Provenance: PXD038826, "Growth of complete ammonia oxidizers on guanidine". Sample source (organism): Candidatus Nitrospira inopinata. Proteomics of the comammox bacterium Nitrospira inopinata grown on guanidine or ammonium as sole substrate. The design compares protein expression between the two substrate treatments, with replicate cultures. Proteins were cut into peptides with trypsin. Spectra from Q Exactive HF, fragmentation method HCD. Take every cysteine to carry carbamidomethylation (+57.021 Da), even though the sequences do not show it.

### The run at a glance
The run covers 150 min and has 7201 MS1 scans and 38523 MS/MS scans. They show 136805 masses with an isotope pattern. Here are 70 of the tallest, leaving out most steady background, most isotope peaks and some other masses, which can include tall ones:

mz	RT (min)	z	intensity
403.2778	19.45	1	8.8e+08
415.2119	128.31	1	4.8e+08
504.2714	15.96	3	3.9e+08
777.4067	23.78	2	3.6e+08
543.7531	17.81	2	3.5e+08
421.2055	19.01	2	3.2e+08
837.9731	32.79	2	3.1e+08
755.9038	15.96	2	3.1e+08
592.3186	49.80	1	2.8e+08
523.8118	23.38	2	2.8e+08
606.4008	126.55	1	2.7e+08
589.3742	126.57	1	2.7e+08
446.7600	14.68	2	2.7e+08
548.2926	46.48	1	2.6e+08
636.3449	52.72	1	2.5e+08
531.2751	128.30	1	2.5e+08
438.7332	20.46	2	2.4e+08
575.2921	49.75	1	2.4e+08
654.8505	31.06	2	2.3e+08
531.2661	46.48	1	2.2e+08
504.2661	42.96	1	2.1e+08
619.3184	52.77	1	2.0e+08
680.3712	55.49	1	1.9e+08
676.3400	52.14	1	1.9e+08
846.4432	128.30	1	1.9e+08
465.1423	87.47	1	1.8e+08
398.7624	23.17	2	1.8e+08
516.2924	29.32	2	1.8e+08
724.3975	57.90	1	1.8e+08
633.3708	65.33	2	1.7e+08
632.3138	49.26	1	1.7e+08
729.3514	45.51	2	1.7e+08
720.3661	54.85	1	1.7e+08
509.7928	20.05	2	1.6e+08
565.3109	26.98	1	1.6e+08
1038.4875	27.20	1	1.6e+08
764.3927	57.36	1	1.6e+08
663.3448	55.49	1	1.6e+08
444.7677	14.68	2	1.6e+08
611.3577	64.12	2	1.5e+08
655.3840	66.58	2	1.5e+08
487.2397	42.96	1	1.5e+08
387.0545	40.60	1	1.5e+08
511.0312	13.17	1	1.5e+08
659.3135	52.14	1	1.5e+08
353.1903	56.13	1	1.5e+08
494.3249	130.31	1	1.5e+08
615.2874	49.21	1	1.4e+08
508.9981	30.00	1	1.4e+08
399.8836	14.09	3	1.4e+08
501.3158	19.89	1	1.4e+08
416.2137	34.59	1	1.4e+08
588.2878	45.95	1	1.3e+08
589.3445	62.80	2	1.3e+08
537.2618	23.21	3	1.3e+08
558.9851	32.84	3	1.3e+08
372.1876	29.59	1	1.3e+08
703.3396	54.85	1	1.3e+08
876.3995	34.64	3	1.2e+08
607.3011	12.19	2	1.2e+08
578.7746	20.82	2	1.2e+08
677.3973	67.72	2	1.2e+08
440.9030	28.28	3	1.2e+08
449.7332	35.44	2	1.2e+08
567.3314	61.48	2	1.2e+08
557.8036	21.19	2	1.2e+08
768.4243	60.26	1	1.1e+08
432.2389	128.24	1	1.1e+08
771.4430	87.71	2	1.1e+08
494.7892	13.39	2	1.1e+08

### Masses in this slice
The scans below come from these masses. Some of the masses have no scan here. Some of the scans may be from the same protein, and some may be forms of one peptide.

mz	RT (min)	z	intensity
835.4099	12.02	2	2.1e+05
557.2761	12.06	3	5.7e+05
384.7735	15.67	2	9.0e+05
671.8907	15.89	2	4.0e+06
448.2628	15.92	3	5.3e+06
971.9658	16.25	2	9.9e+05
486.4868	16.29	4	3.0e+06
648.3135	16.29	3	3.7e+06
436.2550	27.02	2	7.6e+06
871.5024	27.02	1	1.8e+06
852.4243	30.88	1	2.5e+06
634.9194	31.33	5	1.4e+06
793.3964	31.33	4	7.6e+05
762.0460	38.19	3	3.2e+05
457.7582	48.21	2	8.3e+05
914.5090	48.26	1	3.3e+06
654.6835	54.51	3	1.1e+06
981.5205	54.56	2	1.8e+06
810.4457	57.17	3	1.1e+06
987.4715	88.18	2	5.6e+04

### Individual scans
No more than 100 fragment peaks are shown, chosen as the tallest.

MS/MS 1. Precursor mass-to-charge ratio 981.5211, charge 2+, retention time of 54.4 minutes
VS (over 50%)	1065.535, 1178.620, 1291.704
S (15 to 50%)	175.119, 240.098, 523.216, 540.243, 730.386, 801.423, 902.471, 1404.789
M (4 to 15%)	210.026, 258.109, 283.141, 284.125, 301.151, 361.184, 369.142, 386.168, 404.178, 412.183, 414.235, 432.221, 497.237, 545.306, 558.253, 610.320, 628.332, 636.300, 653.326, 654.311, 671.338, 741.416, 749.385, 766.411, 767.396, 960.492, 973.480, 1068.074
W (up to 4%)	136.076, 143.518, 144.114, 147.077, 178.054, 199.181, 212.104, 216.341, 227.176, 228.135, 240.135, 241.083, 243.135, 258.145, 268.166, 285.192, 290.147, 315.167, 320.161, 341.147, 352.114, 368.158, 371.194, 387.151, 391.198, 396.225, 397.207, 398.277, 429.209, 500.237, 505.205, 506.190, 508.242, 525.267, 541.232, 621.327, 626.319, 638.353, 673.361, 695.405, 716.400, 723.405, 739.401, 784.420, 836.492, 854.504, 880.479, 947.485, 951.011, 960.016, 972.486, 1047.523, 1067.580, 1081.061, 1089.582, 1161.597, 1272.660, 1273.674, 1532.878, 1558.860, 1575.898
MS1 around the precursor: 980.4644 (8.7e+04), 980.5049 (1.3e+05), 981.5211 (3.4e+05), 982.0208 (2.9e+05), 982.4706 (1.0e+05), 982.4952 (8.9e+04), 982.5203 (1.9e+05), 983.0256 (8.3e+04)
Best hit: EQEK[+43.0058]LLIYTAGQLAADR, 90%
Interpreted peaks:
mz,ion
1065.535,y10
1178.620,y11
1291.704,y12
902.471,y9
175.119,y1
1404.789,y13
730.386,y7
540.243,b4-H2O
801.423,y8
240.098,b2-H2O
369.142,b3-H2O
653.326,b5-H2O
258.109,b2
432.221,y4
361.184,y3
767.396,b6-NH3
545.306,y5
654.311,b5-NH3
671.338,b5
283.141,int(EK[+43.0058]-H2O)
301.151,int(EK[+43.0058])
558.253,b4
414.235,int(EK[+43.0058]L)
766.411,b6-H2O
784.420,b6
387.151,b3
396.225,int(EK[+43.0058]L-H2O)
290.147,y2
673.361,y6
541.232,b4-NH3
1047.523,y10-H2O
227.176,int(LL)
199.181,int(LL-CO)
1273.674,b11-NH3 iso1
398.277,int(K[+43.0058]LL)
880.479,b7-NH3
136.076,imm Y
241.083,b2-NH3
371.194,int(LAAD)
1575.898,y14
285.192,int(K[+43.0058]L)
429.209,int(QEK[+43.0058])
1558.860,y14-NH3
1272.660,b11-NH3

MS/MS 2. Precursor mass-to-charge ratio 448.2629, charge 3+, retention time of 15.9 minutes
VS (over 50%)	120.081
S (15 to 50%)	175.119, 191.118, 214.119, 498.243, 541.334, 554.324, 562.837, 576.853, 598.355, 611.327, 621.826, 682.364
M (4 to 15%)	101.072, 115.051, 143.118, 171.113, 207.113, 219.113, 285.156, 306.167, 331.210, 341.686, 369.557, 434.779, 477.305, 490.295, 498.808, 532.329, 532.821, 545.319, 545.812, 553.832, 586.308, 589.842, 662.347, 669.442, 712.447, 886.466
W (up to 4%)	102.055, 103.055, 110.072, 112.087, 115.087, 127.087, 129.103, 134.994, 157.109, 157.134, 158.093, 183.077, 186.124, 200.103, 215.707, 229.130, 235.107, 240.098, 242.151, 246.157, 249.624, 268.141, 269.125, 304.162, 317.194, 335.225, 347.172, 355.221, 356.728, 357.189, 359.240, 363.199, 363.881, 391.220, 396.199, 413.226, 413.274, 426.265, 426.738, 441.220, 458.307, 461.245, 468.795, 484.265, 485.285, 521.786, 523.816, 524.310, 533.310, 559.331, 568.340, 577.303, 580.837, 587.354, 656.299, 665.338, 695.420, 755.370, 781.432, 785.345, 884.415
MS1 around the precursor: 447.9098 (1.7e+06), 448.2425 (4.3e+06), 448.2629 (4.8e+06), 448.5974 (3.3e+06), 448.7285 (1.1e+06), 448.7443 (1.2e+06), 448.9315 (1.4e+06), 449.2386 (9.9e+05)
Best hit: FAQQRPLK[+43.0058]GVR, 85% / anything else, 15%
Interpreted peaks:
mz,ion
120.081,imm F
598.355,y10++
562.837,y9++
191.118,a2
175.119,y1
554.324,y9-NH3++
498.808,y8++
589.842,y10-NH3++
219.113,b2
101.072,imm Q
712.447,y6
331.210,y3
490.295,y8-NH3++
434.779,y7++
158.093,y1-NH3
112.087,imm R-NH3
695.420,y6-NH3
200.103,int(AQ)
485.285,y4-NH3
484.265,int(AQQR)
229.130,int(K[+43.0058]G)
157.109,y1-H2O
413.226,int(QQR)
356.728,y6++
347.172,b3
426.265,y7-NH3++

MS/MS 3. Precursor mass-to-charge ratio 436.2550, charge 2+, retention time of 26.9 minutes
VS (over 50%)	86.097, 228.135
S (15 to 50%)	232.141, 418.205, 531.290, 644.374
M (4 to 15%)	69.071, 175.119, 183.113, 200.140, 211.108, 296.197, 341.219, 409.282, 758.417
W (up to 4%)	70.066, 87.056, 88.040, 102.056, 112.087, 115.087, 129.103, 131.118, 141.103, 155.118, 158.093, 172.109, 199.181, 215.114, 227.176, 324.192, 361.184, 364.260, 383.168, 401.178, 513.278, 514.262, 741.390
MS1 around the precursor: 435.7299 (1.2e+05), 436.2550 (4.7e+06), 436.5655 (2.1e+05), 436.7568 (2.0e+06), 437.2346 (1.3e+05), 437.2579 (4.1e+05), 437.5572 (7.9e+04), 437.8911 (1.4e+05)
Best hit: INLLGEGR, 99%
Interpreted peaks:
mz,ion
86.097,imm L/I
228.135,b2
418.205,y4
531.290,y5
644.374,y6
232.141,y2
758.417,y7
200.140,a2
341.219,b3
211.108,b2-NH3
175.119,y1
215.114,y2-NH3
199.181,int(LL-CO)
401.178,y4-NH3
741.390,y7-NH3
158.093,y1-NH3
361.184,y3
324.192,b3-NH3
112.087,imm R-NH3
227.176,int(LL)
514.262,y5-NH3
87.056,imm N
102.056,imm E
513.278,y5-H2O

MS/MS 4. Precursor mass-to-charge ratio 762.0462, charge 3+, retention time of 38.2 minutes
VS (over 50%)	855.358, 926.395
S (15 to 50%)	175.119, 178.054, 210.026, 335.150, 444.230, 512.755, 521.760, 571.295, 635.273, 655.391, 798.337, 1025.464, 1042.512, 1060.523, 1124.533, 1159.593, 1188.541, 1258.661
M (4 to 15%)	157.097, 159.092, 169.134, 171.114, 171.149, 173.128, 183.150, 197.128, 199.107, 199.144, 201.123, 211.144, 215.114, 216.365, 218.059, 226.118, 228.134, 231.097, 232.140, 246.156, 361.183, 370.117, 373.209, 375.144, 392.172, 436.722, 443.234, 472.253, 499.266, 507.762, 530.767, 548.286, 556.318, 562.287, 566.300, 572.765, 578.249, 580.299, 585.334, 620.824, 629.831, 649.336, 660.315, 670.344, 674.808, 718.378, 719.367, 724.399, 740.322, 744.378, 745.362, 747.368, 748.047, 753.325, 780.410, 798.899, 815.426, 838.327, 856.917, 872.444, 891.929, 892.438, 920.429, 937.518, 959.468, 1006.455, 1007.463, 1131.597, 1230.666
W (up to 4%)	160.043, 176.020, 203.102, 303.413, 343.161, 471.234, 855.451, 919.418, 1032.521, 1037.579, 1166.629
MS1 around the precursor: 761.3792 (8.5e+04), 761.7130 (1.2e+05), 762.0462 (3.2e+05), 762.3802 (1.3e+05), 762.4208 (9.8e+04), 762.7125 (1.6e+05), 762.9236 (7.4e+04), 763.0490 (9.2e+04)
Best hit: ATNRLVCGSTVVVAGYGWCGR at M+1, 99%
Interpreted peaks:
mz,ion
855.358,y7
926.395,y8
1025.464,y9
635.273,y5
1159.593,b11
521.760,b10-H2O++
1042.512,b10-H2O
175.119,y1
798.337,y6
1060.523,b10
571.295,b11-H2O++
1258.661,b12
1124.533,y10
655.391,b6
159.092,imm W
578.249,y4
580.299,b11++
1131.597,a11
215.114,y2-NH3
1230.666,a12
171.114,int(VA)
815.426,b7
392.172,y3
629.831,b12++
171.149,int(VV-CO)
530.767,b10++
199.144,int(VV)
872.444,b8
201.123,int(TV)
228.134,int(VAG)
232.140,y2
959.468,b9
620.824,b12-H2O++
556.318,b5
436.722,b8++
838.327,y7-NH3
375.144,y3-NH3
173.128,int(TV-CO)
218.059,int(CG)
443.234,b4
471.234,b9-H2O++
1032.521,a10

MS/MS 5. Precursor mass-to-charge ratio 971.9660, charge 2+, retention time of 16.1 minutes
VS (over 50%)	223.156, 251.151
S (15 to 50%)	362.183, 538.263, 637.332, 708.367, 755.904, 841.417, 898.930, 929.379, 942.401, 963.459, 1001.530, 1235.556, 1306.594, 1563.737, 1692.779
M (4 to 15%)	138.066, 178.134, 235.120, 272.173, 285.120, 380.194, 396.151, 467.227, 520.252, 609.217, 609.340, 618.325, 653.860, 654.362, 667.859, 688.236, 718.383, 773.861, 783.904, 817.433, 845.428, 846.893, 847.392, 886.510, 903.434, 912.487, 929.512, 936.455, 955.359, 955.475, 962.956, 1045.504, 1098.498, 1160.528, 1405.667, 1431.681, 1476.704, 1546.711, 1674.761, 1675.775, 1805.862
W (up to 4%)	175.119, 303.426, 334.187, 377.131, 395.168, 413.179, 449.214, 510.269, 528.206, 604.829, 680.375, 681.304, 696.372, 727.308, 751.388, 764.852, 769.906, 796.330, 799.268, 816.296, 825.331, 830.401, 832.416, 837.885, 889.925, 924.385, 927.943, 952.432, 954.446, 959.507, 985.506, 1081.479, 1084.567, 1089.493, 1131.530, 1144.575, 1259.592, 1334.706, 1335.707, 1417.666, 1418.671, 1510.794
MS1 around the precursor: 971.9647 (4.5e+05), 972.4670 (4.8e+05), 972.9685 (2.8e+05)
Best hit: HIESAVAHRPHVTMDDGA, 99%
Interpreted peaks:
mz,ion
223.156,a2
251.151,b2
1692.779,y16
898.930,b16++
362.183,b3-H2O
1306.594,y12
841.417,b15++
1001.530,b9
963.459,precursor-NH3++
637.332,b6
1235.556,y11
1563.737,y15
942.401,y9
538.263,b5
708.367,b7
1098.498,y10
520.252,b5-H2O
847.392,y16++ iso1
1546.711,y15-NH3
380.194,b3
962.956,precursor-H2O++
1405.667,y13
618.325,b11++
845.428,b8
667.859,b12++
903.434,y17++
718.383,b13++
1476.704,y14
846.893,y16++
1675.775,y16-H2O iso1
235.120,int(PH)
783.904,b14++
1805.862,y17
467.227,b4
1674.761,y16-H2O
609.217,y6
817.433,a8
609.340,a6
773.861,y15-NH3++
837.885,y16-H2O++
1335.707,b12 iso1
510.269,a5
449.214,b4-H2O
1334.706,b12
680.375,a7
889.925,b16-H2O++
377.131,y4
681.304,int(PHVTMD)
1081.479,y10-NH3
334.187,int(PHV)
832.416,b15-H2O++
924.385,y9-H2O

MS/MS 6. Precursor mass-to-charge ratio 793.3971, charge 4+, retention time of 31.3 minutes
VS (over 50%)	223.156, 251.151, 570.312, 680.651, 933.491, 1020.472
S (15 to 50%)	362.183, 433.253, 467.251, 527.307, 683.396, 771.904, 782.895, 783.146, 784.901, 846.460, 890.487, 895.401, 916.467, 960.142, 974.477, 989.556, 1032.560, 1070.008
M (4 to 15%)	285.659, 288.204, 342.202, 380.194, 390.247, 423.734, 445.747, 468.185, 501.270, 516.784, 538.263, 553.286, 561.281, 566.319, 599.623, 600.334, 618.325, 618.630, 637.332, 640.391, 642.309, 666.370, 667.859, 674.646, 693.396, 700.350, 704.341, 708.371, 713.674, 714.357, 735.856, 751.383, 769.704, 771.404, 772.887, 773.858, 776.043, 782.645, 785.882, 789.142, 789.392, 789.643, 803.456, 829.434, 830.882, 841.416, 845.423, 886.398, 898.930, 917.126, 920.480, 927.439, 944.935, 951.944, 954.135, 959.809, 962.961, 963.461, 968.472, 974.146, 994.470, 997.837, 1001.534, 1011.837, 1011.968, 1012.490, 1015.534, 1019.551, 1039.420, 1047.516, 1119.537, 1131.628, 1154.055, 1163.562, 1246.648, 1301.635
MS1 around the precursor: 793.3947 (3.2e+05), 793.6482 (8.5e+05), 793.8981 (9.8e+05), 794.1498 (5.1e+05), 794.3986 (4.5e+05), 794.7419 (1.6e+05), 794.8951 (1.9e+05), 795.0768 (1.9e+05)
Relative to scan 5, this peptide measures about 1227.64 Da heavier. Shared peaks include that scan's b6, b7, b8, b9, b11++, b12++, b15++ and b16++.
Best hit: HIESAVAHRPHVTMDDGADVVSYLHSK[+43.0058]R, 90%
Interpreted peaks:
mz,ion
680.651,b19+++
1020.472,b19++
223.156,a2
933.491,y7
251.151,b2
570.312,y4
1032.560,y8
1070.008,b20++
683.396,y5
974.477,y26+++ iso1
433.253,y3
846.460,y6
916.467,y7-NH3
362.183,b3-H2O
467.251,y7++
618.630,b17+++
898.930,b16++
841.416,b15++
974.146,y26+++
789.392,precursor-NH3++++ iso1
285.659,y4++
1154.055,b22-H2O++
599.623,b16+++
963.461,b18++ iso1
968.472,y17++
713.674,b20+++
789.643,precursor-NH3++++ iso2
1011.968,b19-NH3++
667.859,b12++
637.332,b6
1119.537,b21++
516.784,y8++
553.286,y4-NH3
1015.534,y8-NH3
1001.534,b9
708.371,b7
1246.648,y10
962.961,b18++
566.319,y9++
501.270,b9++
927.439,b17++
789.142,precursor-NH3++++
342.202,y5++
618.325,b11++
380.194,b3
1131.628,y9
642.309,b18+++
666.370,y5-NH3
829.434,y6-NH3
538.263,b5
845.423,b8
1011.837,y27+++
561.281,b15+++
423.734,y6++

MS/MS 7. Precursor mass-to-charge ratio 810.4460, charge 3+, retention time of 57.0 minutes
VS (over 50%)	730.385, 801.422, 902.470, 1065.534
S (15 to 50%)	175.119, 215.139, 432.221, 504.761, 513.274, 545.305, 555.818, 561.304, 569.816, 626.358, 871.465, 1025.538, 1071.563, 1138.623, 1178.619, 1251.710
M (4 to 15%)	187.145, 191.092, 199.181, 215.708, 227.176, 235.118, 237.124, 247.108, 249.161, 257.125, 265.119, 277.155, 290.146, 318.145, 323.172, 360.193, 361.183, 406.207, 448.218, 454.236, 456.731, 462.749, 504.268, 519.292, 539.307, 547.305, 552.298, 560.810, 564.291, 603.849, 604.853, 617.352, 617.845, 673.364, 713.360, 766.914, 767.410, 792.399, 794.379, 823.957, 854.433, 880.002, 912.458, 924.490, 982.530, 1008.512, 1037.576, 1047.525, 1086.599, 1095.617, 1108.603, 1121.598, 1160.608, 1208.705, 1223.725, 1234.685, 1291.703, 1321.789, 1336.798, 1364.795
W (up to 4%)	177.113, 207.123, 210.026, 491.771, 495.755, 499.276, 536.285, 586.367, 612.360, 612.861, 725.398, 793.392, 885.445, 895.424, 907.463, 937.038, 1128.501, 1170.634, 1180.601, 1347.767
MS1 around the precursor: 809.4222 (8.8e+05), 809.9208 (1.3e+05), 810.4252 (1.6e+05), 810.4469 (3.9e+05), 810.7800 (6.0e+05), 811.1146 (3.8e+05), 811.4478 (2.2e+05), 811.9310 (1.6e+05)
Compared with scan 1, this peptide measures about 467.29 Da heavier. Shared peaks include that scan's y5, y6, y7, y8, y9, y10, y11 and y12. Shifted by that mass: scan 1's b2 to 725.398 (b6 here), b3 to 854.433 (b7 here), b4 to 1025.538 (b8 here), b5 to 1138.623 (b9 here), b6 to 1251.710 (b10 here).
Best hit: LTPREQEK[+43.0058]LLIYTAGQLAADR, 90%
Interpreted peaks:
mz,ion
1065.534,y10
730.385,y7
902.470,y9
801.422,y8
513.274,b8++
175.119,y1
569.816,b9++
1178.619,y11
1138.623,b9
1251.710,b10
432.221,y4
1025.538,b8
504.761,b8-NH3++
561.304,b9-NH3++
215.139,b2
545.305,y5
626.358,b10++
361.183,y3
187.145,a2
1291.703,y12
673.364,y6
1364.795,b11
227.176,int(LL)
199.181,int(LL-CO)
560.810,b9-H2O++
1047.525,y10-H2O
1121.598,b9-NH3
1008.512,b8-NH3
504.268,b8-H2O++
1234.685,b10-NH3
854.433,b7
617.845,b10-NH3++
265.119,int(YT)
247.108,int(YT-H2O)
290.146,y2
617.352,b10-H2O++
237.124,int(YT-CO)
249.161,int(IY-CO)
1336.798,a11
713.360,y7-NH3
277.155,int(IY)
1160.608,y11-H2O
257.125,int(AGQ)
1347.767,b11-NH3
725.398,b6
885.445,y9-NH3

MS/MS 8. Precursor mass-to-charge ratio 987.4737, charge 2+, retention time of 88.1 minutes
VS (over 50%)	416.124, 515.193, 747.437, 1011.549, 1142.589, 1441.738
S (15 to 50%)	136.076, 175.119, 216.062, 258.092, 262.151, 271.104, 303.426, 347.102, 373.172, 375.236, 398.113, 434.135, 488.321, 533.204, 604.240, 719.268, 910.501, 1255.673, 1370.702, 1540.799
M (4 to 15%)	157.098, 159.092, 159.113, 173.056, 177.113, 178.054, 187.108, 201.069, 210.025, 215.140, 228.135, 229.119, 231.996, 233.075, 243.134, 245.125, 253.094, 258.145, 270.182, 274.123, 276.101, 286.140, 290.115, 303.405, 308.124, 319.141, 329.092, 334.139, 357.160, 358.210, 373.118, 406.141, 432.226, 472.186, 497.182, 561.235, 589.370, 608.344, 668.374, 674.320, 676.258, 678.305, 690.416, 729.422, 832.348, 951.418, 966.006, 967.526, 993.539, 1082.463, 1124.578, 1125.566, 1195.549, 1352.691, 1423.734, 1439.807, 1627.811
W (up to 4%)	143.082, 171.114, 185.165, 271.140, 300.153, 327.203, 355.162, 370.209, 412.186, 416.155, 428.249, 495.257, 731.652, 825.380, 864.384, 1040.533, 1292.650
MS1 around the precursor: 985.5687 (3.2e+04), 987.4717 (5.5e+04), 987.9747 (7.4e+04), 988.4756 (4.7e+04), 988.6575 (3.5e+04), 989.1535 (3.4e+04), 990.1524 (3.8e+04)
Best hit: [+43.0058]-DGMSVADLMTYGTTLLSR, 90%
Interpreted peaks:
mz,ion
416.124,b4-H2O
515.193,b5-H2O
1441.738,y13
747.437,y7
1142.589,y10
1011.549,y9
910.501,y8
1370.702,y12
1255.673,y11
347.102,b3
216.062,b2
434.135,b4
262.151,y2
175.119,y1
375.236,y3
533.204,b5
604.240,b6
719.268,b7
373.172,int(SVAD)
258.092,int(GMS-H2O)
488.321,y4
1540.799,y14
136.076,imm Y
589.370,y5
690.416,y6
1124.578,y10-H2O
187.108,int(SV)
1423.734,y13-H2O
832.348,b8
329.092,b3-H2O
229.119,int(DL)
276.101,int(GMS)
1352.691,y12-H2O
215.140,int(TL)
286.140,int(VAD)
159.113,int(SV-CO)
993.539,y9-H2O
358.210,y3-NH3
258.145,int(SVA)
406.141,a4
1125.566,y10-NH3
729.422,y7-H2O
245.125,y2-NH3
300.153,int(ADL)
171.114,int(VA)

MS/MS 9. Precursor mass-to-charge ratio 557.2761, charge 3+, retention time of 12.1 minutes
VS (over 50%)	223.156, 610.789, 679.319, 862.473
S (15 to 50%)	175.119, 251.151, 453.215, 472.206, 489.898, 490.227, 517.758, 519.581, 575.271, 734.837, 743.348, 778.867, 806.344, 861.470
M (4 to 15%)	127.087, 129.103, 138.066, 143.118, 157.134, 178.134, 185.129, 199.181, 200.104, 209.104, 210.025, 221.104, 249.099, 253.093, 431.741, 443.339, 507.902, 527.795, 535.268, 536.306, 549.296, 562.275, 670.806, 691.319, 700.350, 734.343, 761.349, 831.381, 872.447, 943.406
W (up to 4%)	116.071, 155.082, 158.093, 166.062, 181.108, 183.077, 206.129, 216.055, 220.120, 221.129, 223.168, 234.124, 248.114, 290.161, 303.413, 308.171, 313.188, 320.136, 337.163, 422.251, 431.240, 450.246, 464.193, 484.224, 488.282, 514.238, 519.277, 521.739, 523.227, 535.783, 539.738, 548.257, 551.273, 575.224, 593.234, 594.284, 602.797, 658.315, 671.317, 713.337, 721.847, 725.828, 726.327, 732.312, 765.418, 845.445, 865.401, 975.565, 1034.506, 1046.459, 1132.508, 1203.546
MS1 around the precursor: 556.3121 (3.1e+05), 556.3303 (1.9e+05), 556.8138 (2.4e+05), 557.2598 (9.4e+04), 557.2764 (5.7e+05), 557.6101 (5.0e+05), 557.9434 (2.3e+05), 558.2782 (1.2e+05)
Best hit: IAQHADSVVRECER, 99%
Interpreted peaks:
mz,ion
679.319,y11++
610.789,y10++
517.758,y8++
453.215,y11+++
778.867,y13++
743.348,y12++
175.119,y1
734.837,y12-NH3++
575.271,y9++
519.581,y13+++
157.134,a2
185.129,b2
670.806,y11-NH3++
734.343,y12-H2O++
831.381,y6-NH3
313.188,b3
732.312,y5-NH3
1132.508,y9-NH3
464.193,y3
158.093,y1-NH3
337.163,int(AQH)
1034.506,y8
422.251,a4
551.273,precursor-H2O+++
575.224,y4-H2O
593.234,y4
450.246,b4
1203.546,y10-NH3

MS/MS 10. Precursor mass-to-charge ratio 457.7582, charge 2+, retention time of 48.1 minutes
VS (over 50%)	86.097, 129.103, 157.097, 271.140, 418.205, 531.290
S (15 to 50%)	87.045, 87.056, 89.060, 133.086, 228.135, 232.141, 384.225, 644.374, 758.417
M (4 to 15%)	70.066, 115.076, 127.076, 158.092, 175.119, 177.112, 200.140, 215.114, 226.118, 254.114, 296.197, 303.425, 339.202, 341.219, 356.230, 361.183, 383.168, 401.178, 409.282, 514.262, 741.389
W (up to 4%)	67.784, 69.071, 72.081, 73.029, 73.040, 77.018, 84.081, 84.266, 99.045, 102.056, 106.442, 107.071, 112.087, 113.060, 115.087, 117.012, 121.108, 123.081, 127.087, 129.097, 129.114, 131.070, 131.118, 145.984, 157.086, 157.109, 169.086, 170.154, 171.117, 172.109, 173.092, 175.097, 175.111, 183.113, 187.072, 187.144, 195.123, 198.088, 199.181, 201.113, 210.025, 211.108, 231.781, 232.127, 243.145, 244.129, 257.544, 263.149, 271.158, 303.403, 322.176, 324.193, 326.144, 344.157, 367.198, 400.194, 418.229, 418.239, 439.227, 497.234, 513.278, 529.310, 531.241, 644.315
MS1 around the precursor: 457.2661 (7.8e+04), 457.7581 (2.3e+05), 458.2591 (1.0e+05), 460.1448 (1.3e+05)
Relative to scan 3, this peptide measures about 43.01 Da heavier. The peaks in common include that scan's y1, y2, y3, y4, y5, y6 and y7. Moved by the same mass: that scan's b2 to 271.140, b3 to 384.225.
Best hit: [+43.0058]-INLLGEGR, 90%
Interpreted peaks:
mz,ion
418.205,y4
129.103,a1
271.140,b2
531.290,y5
86.097,imm L/I
157.097,b1
232.141,y2
758.417,y7
228.135,int(NL)
644.374,y6
384.225,b3
87.056,imm N
200.140,int(NL-CO)
175.119,y1
356.230,a3
741.389,y7-NH3
215.114,y2-NH3
254.114,b2-NH3
341.219,int(NLL)
361.183,y3
158.092,y1-NH3
401.178,y4-NH3
514.262,y5-NH3
112.087,imm R-NH3
367.198,b3-NH3
187.072,int(GE)
157.109,y1-H2O
513.278,y5-H2O
344.157,y3-NH3
400.194,y4-H2O
129.114,imm R
243.145,a2
102.056,imm E

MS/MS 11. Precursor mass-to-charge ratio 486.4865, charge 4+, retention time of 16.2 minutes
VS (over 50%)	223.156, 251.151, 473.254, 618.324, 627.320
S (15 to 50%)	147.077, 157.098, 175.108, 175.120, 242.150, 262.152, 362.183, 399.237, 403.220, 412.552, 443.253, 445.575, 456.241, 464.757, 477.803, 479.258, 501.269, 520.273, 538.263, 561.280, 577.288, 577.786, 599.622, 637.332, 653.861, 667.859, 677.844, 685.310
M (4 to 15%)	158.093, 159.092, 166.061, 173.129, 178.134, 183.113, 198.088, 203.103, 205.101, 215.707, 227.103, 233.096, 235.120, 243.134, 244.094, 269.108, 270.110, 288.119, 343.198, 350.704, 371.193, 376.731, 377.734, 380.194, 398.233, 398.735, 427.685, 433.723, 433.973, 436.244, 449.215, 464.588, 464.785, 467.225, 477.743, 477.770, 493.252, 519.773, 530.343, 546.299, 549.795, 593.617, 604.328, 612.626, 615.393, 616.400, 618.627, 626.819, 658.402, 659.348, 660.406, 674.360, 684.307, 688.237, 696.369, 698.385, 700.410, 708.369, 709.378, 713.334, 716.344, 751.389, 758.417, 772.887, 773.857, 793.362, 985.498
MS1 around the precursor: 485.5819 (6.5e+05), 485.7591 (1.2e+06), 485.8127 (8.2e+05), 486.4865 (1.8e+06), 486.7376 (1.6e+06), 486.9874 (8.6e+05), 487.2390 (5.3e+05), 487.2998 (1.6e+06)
Same neutral mass as scan 5, in a different charge state and at about the same time. Recurring here: scan 5's b2, b3, b4, b5, b6, b7, b11++ and b12++.
Best hit: HIESAVAHRPHVTMDDGA, 99%
Interpreted peaks:
mz,ion
223.156,a2
618.324,b11++
251.151,b2
479.258,b13+++
561.280,b15+++
147.077,y2
412.552,b11+++
538.263,b5
637.332,b6
445.575,b12+++
501.269,b9++
667.859,b12++
599.622,b16+++
242.150,int(AVA)
362.183,b3-H2O
709.378,b13-H2O++
708.369,b7
270.110,int(ESA-H2O)
773.857,y15-NH3++
467.225,b4
288.119,int(ESA)
380.194,b3
244.094,y3-H2O
449.215,b4-H2O
549.795,b10++
618.627,b17+++
659.348,b12-NH3++

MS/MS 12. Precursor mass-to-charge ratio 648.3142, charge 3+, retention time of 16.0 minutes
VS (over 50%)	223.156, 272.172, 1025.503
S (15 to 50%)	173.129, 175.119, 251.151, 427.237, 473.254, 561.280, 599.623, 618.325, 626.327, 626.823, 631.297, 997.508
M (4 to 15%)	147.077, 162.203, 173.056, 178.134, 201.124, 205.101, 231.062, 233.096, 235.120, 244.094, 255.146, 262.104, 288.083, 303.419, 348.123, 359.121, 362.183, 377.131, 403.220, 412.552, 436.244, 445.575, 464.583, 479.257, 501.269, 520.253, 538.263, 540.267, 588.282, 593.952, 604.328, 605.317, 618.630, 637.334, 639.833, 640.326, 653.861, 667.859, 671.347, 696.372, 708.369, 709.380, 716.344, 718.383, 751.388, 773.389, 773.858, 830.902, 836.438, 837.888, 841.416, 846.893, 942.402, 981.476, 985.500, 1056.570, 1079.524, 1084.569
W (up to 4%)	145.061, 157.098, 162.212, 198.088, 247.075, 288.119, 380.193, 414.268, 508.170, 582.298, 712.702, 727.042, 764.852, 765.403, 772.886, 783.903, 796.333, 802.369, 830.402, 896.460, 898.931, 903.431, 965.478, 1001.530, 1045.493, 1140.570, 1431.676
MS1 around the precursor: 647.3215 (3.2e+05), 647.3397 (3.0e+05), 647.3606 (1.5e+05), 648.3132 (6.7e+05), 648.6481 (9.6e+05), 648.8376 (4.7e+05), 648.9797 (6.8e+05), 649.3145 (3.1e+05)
Same neutral mass as scan 5, in a different charge state and at about the same time. Recurring here: scan 5's b13++, b14++, b15++, b16++, y4, y9, y16++ and y17++.
Best hit: HIESAVAHRPHVTMDDGA, 99%
Interpreted peaks:
mz,ion
223.156,a2
251.151,b2
618.325,b11++
667.859,b12++
147.077,y2
501.269,b9++
709.380,b13-H2O++
362.183,b3-H2O
244.094,y3-H2O
637.334,b6
841.416,b15++
538.263,b5
708.369,b7
846.893,y16++
718.383,b13++
773.858,y15-NH3++
520.253,b5-H2O
377.131,y4
262.104,y3
942.402,y9
837.888,y16-H2O++
359.121,y4-H2O
348.123,int(TMD)
288.083,int(DDG)
508.170,y5
288.119,int(ESA)
898.931,b16++
380.193,b3
1001.530,b9
783.903,b14++
903.431,y17++

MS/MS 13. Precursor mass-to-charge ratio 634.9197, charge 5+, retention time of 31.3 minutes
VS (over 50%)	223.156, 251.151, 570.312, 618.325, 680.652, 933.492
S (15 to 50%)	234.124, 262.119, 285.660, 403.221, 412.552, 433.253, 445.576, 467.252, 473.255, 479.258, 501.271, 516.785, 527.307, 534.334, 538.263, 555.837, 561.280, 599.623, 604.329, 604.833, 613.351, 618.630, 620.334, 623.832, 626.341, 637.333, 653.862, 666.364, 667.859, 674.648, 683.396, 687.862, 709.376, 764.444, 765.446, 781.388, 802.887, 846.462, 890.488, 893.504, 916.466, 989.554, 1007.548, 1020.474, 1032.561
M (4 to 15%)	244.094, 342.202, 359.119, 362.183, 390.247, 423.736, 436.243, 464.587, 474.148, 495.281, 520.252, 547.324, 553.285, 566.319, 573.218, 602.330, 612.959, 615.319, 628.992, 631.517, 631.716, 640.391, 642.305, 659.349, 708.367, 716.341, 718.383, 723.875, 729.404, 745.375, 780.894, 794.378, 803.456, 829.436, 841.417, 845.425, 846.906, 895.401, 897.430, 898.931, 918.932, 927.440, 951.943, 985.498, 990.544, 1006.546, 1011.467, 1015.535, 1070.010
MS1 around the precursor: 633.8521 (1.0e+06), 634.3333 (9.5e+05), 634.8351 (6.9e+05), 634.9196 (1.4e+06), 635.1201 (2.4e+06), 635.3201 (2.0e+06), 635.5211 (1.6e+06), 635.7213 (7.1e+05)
The same neutral mass as scan 6, in a different charge state and at about the same time. Shared peaks include that scan's y5++, y6, y6++, y7, y7++, y8, y8++ and y9++.
Best hit: HIESAVAHRPHVTMDDGADVVSYLHSK[+43.0058]R, 85% / anything else, 15%
Interpreted peaks:
mz,ion
680.652,b19+++
618.325,b11++
570.312,y4
933.492,y7
223.156,a2
251.151,b2
1020.474,b19++
433.253,y3
618.630,b17+++
479.258,b13+++
683.396,y5
412.552,b11+++
1032.561,y8
561.280,b15+++
516.785,y8++
599.623,b16+++
538.263,b5
467.252,y7++
667.859,b12++
846.462,y6
445.576,b12+++
623.832,y10++
916.466,y7-NH3
802.887,y14++
637.333,b6
666.364,y5-NH3
709.376,b13-H2O++
501.271,b9++
285.660,y4++
687.862,y12++
841.417,b15++
566.319,y9++
359.119,int(DDGA)
745.375,y13++
927.440,b17++
244.094,int(DGA)
553.285,y4-NH3
718.383,b13++
520.252,b5-H2O
362.183,b3-H2O
708.367,b7
642.305,b18+++
898.931,b16++
342.202,y5++
615.319,y10-NH3++
918.932,y16++
631.517,precursor-NH3^5
1070.010,b20++
1011.467,b19-H2O++
794.378,y14-NH3++
659.349,y11++
1015.535,y8-NH3
631.716,precursor-NH3^5 iso1
845.425,b8
423.736,y6++
612.959,y16+++
829.436,y6-NH3

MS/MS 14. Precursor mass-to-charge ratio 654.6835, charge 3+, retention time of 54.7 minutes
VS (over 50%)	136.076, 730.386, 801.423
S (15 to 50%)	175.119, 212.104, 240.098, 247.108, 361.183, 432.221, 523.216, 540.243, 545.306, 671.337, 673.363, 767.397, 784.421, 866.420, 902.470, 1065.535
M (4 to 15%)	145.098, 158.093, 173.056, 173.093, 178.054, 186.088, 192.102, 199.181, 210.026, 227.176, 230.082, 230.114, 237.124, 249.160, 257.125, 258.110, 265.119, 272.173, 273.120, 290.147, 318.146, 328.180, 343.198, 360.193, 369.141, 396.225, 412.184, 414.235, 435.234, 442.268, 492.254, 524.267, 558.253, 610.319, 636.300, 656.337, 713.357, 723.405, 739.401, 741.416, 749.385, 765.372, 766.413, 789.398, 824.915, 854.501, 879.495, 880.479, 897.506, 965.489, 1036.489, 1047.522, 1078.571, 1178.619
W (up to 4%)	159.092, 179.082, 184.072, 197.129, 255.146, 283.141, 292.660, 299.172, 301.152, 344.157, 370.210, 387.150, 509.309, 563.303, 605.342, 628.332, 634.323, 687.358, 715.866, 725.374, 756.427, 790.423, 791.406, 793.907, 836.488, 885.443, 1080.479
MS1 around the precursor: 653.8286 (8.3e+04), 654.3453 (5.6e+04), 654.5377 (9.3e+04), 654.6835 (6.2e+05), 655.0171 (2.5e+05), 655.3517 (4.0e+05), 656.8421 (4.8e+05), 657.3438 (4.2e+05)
The same neutral mass as scan 1, at another charge and at about the same time. Recurring here: that scan's y4, y5, y6, y7, y8, y9, y10 and y11.
Best hit: EQEK[+43.0058]LLIYTAGQLAADR, 90%
Interpreted peaks:
mz,ion
730.386,y7
136.076,imm Y
801.423,y8
902.470,y9
432.221,y4
175.119,y1
545.306,y5
1065.535,y10
784.421,b6
247.108,int(YT-H2O)
540.243,b4-H2O
361.183,y3
240.098,b2-H2O
671.337,b5
673.363,y6
767.397,b6-NH3
230.114,a2
897.506,b7
766.413,b6-H2O
186.088,int(GQ)
369.141,b3-H2O
1047.522,y10-H2O
173.093,int(TA)
880.479,b7-NH3
237.124,int(YT-CO)
257.125,int(AGQ)
145.098,int(TA-CO)
290.147,y2
328.180,y6-H2O++
656.337,y6-NH3
265.119,int(YT)
713.357,y7-NH3
558.253,b4
227.176,int(LL)
158.093,y1-NH3
258.110,b2
199.181,int(LL-CO)
524.267,y10-H2O++
396.225,int(EK[+43.0058]L-H2O)
273.120,y2-NH3
1178.619,y11
414.235,int(EK[+43.0058]L)
879.495,b7-H2O
885.443,y9-NH3
301.152,int(EK[+43.0058])
387.150,b3
344.157,y3-NH3
283.141,int(EK[+43.0058]-H2O)
370.210,int(AGQL)
299.172,int(GQL)
756.427,a6

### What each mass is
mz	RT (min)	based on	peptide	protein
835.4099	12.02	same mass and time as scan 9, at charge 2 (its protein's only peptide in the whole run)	IAQHADSVVRECER	Helix-turn-helix domain-containing protein AraC type (A0A0S4KS23) (rests on one peptide)
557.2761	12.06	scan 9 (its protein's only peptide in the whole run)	IAQHADSVVRECER	Helix-turn-helix domain-containing protein AraC type (A0A0S4KS23) (rests on one peptide)
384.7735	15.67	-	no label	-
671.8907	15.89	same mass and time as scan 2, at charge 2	FAQQRPLK[+43.0058]GVR	ahcY
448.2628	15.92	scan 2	FAQQRPLK[+43.0058]GVR	ahcY
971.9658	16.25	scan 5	HIESAVAHRPHVTMDDGA	ahcY
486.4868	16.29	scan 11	HIESAVAHRPHVTMDDGA	ahcY
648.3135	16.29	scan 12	HIESAVAHRPHVTMDDGA	ahcY
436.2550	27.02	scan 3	INLLGEGR	ahcY
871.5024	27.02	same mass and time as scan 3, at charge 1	INLLGEGR	ahcY
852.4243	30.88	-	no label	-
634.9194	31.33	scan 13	HIESAVAHRPHVTMDDGADVVSYLHSK[+43.0058]R	ahcY
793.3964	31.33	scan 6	HIESAVAHRPHVTMDDGADVVSYLHSK[+43.0058]R	ahcY
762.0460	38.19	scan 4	ATNRLVCGSTVVVAGYGWCGR at M+1	ahcY
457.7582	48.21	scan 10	[+43.0058]-INLLGEGR	ahcY
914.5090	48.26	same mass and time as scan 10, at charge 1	[+43.0058]-INLLGEGR	ahcY
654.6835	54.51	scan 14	EQEK[+43.0058]LLIYTAGQLAADR	ureA
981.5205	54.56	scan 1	EQEK[+43.0058]LLIYTAGQLAADR	ureA
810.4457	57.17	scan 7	LTPREQEK[+43.0058]LLIYTAGQLAADR	ureA
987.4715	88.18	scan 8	[+43.0058]-DGMSVADLMTYGTTLLSR	ureA

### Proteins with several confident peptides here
- Scans 1, 7, 8 and 14: 3 peptides of Urease subunit gamma (ureA, A0A0S4KYC4, Candidatus Nitrospira). These scans cover residues 3-23 and 49-66 of its 100 residues.
- Scans 2, 3, 4, 5, 6, 10, 11, 12 and 13: 5 peptides of Adenosylhomocysteinase (ahcY, A0A0S4KQ19, Candidatus Nitrospira). These scans cover residues 35-45, 110-137, 200-220 and 330-337 of its 418 residues.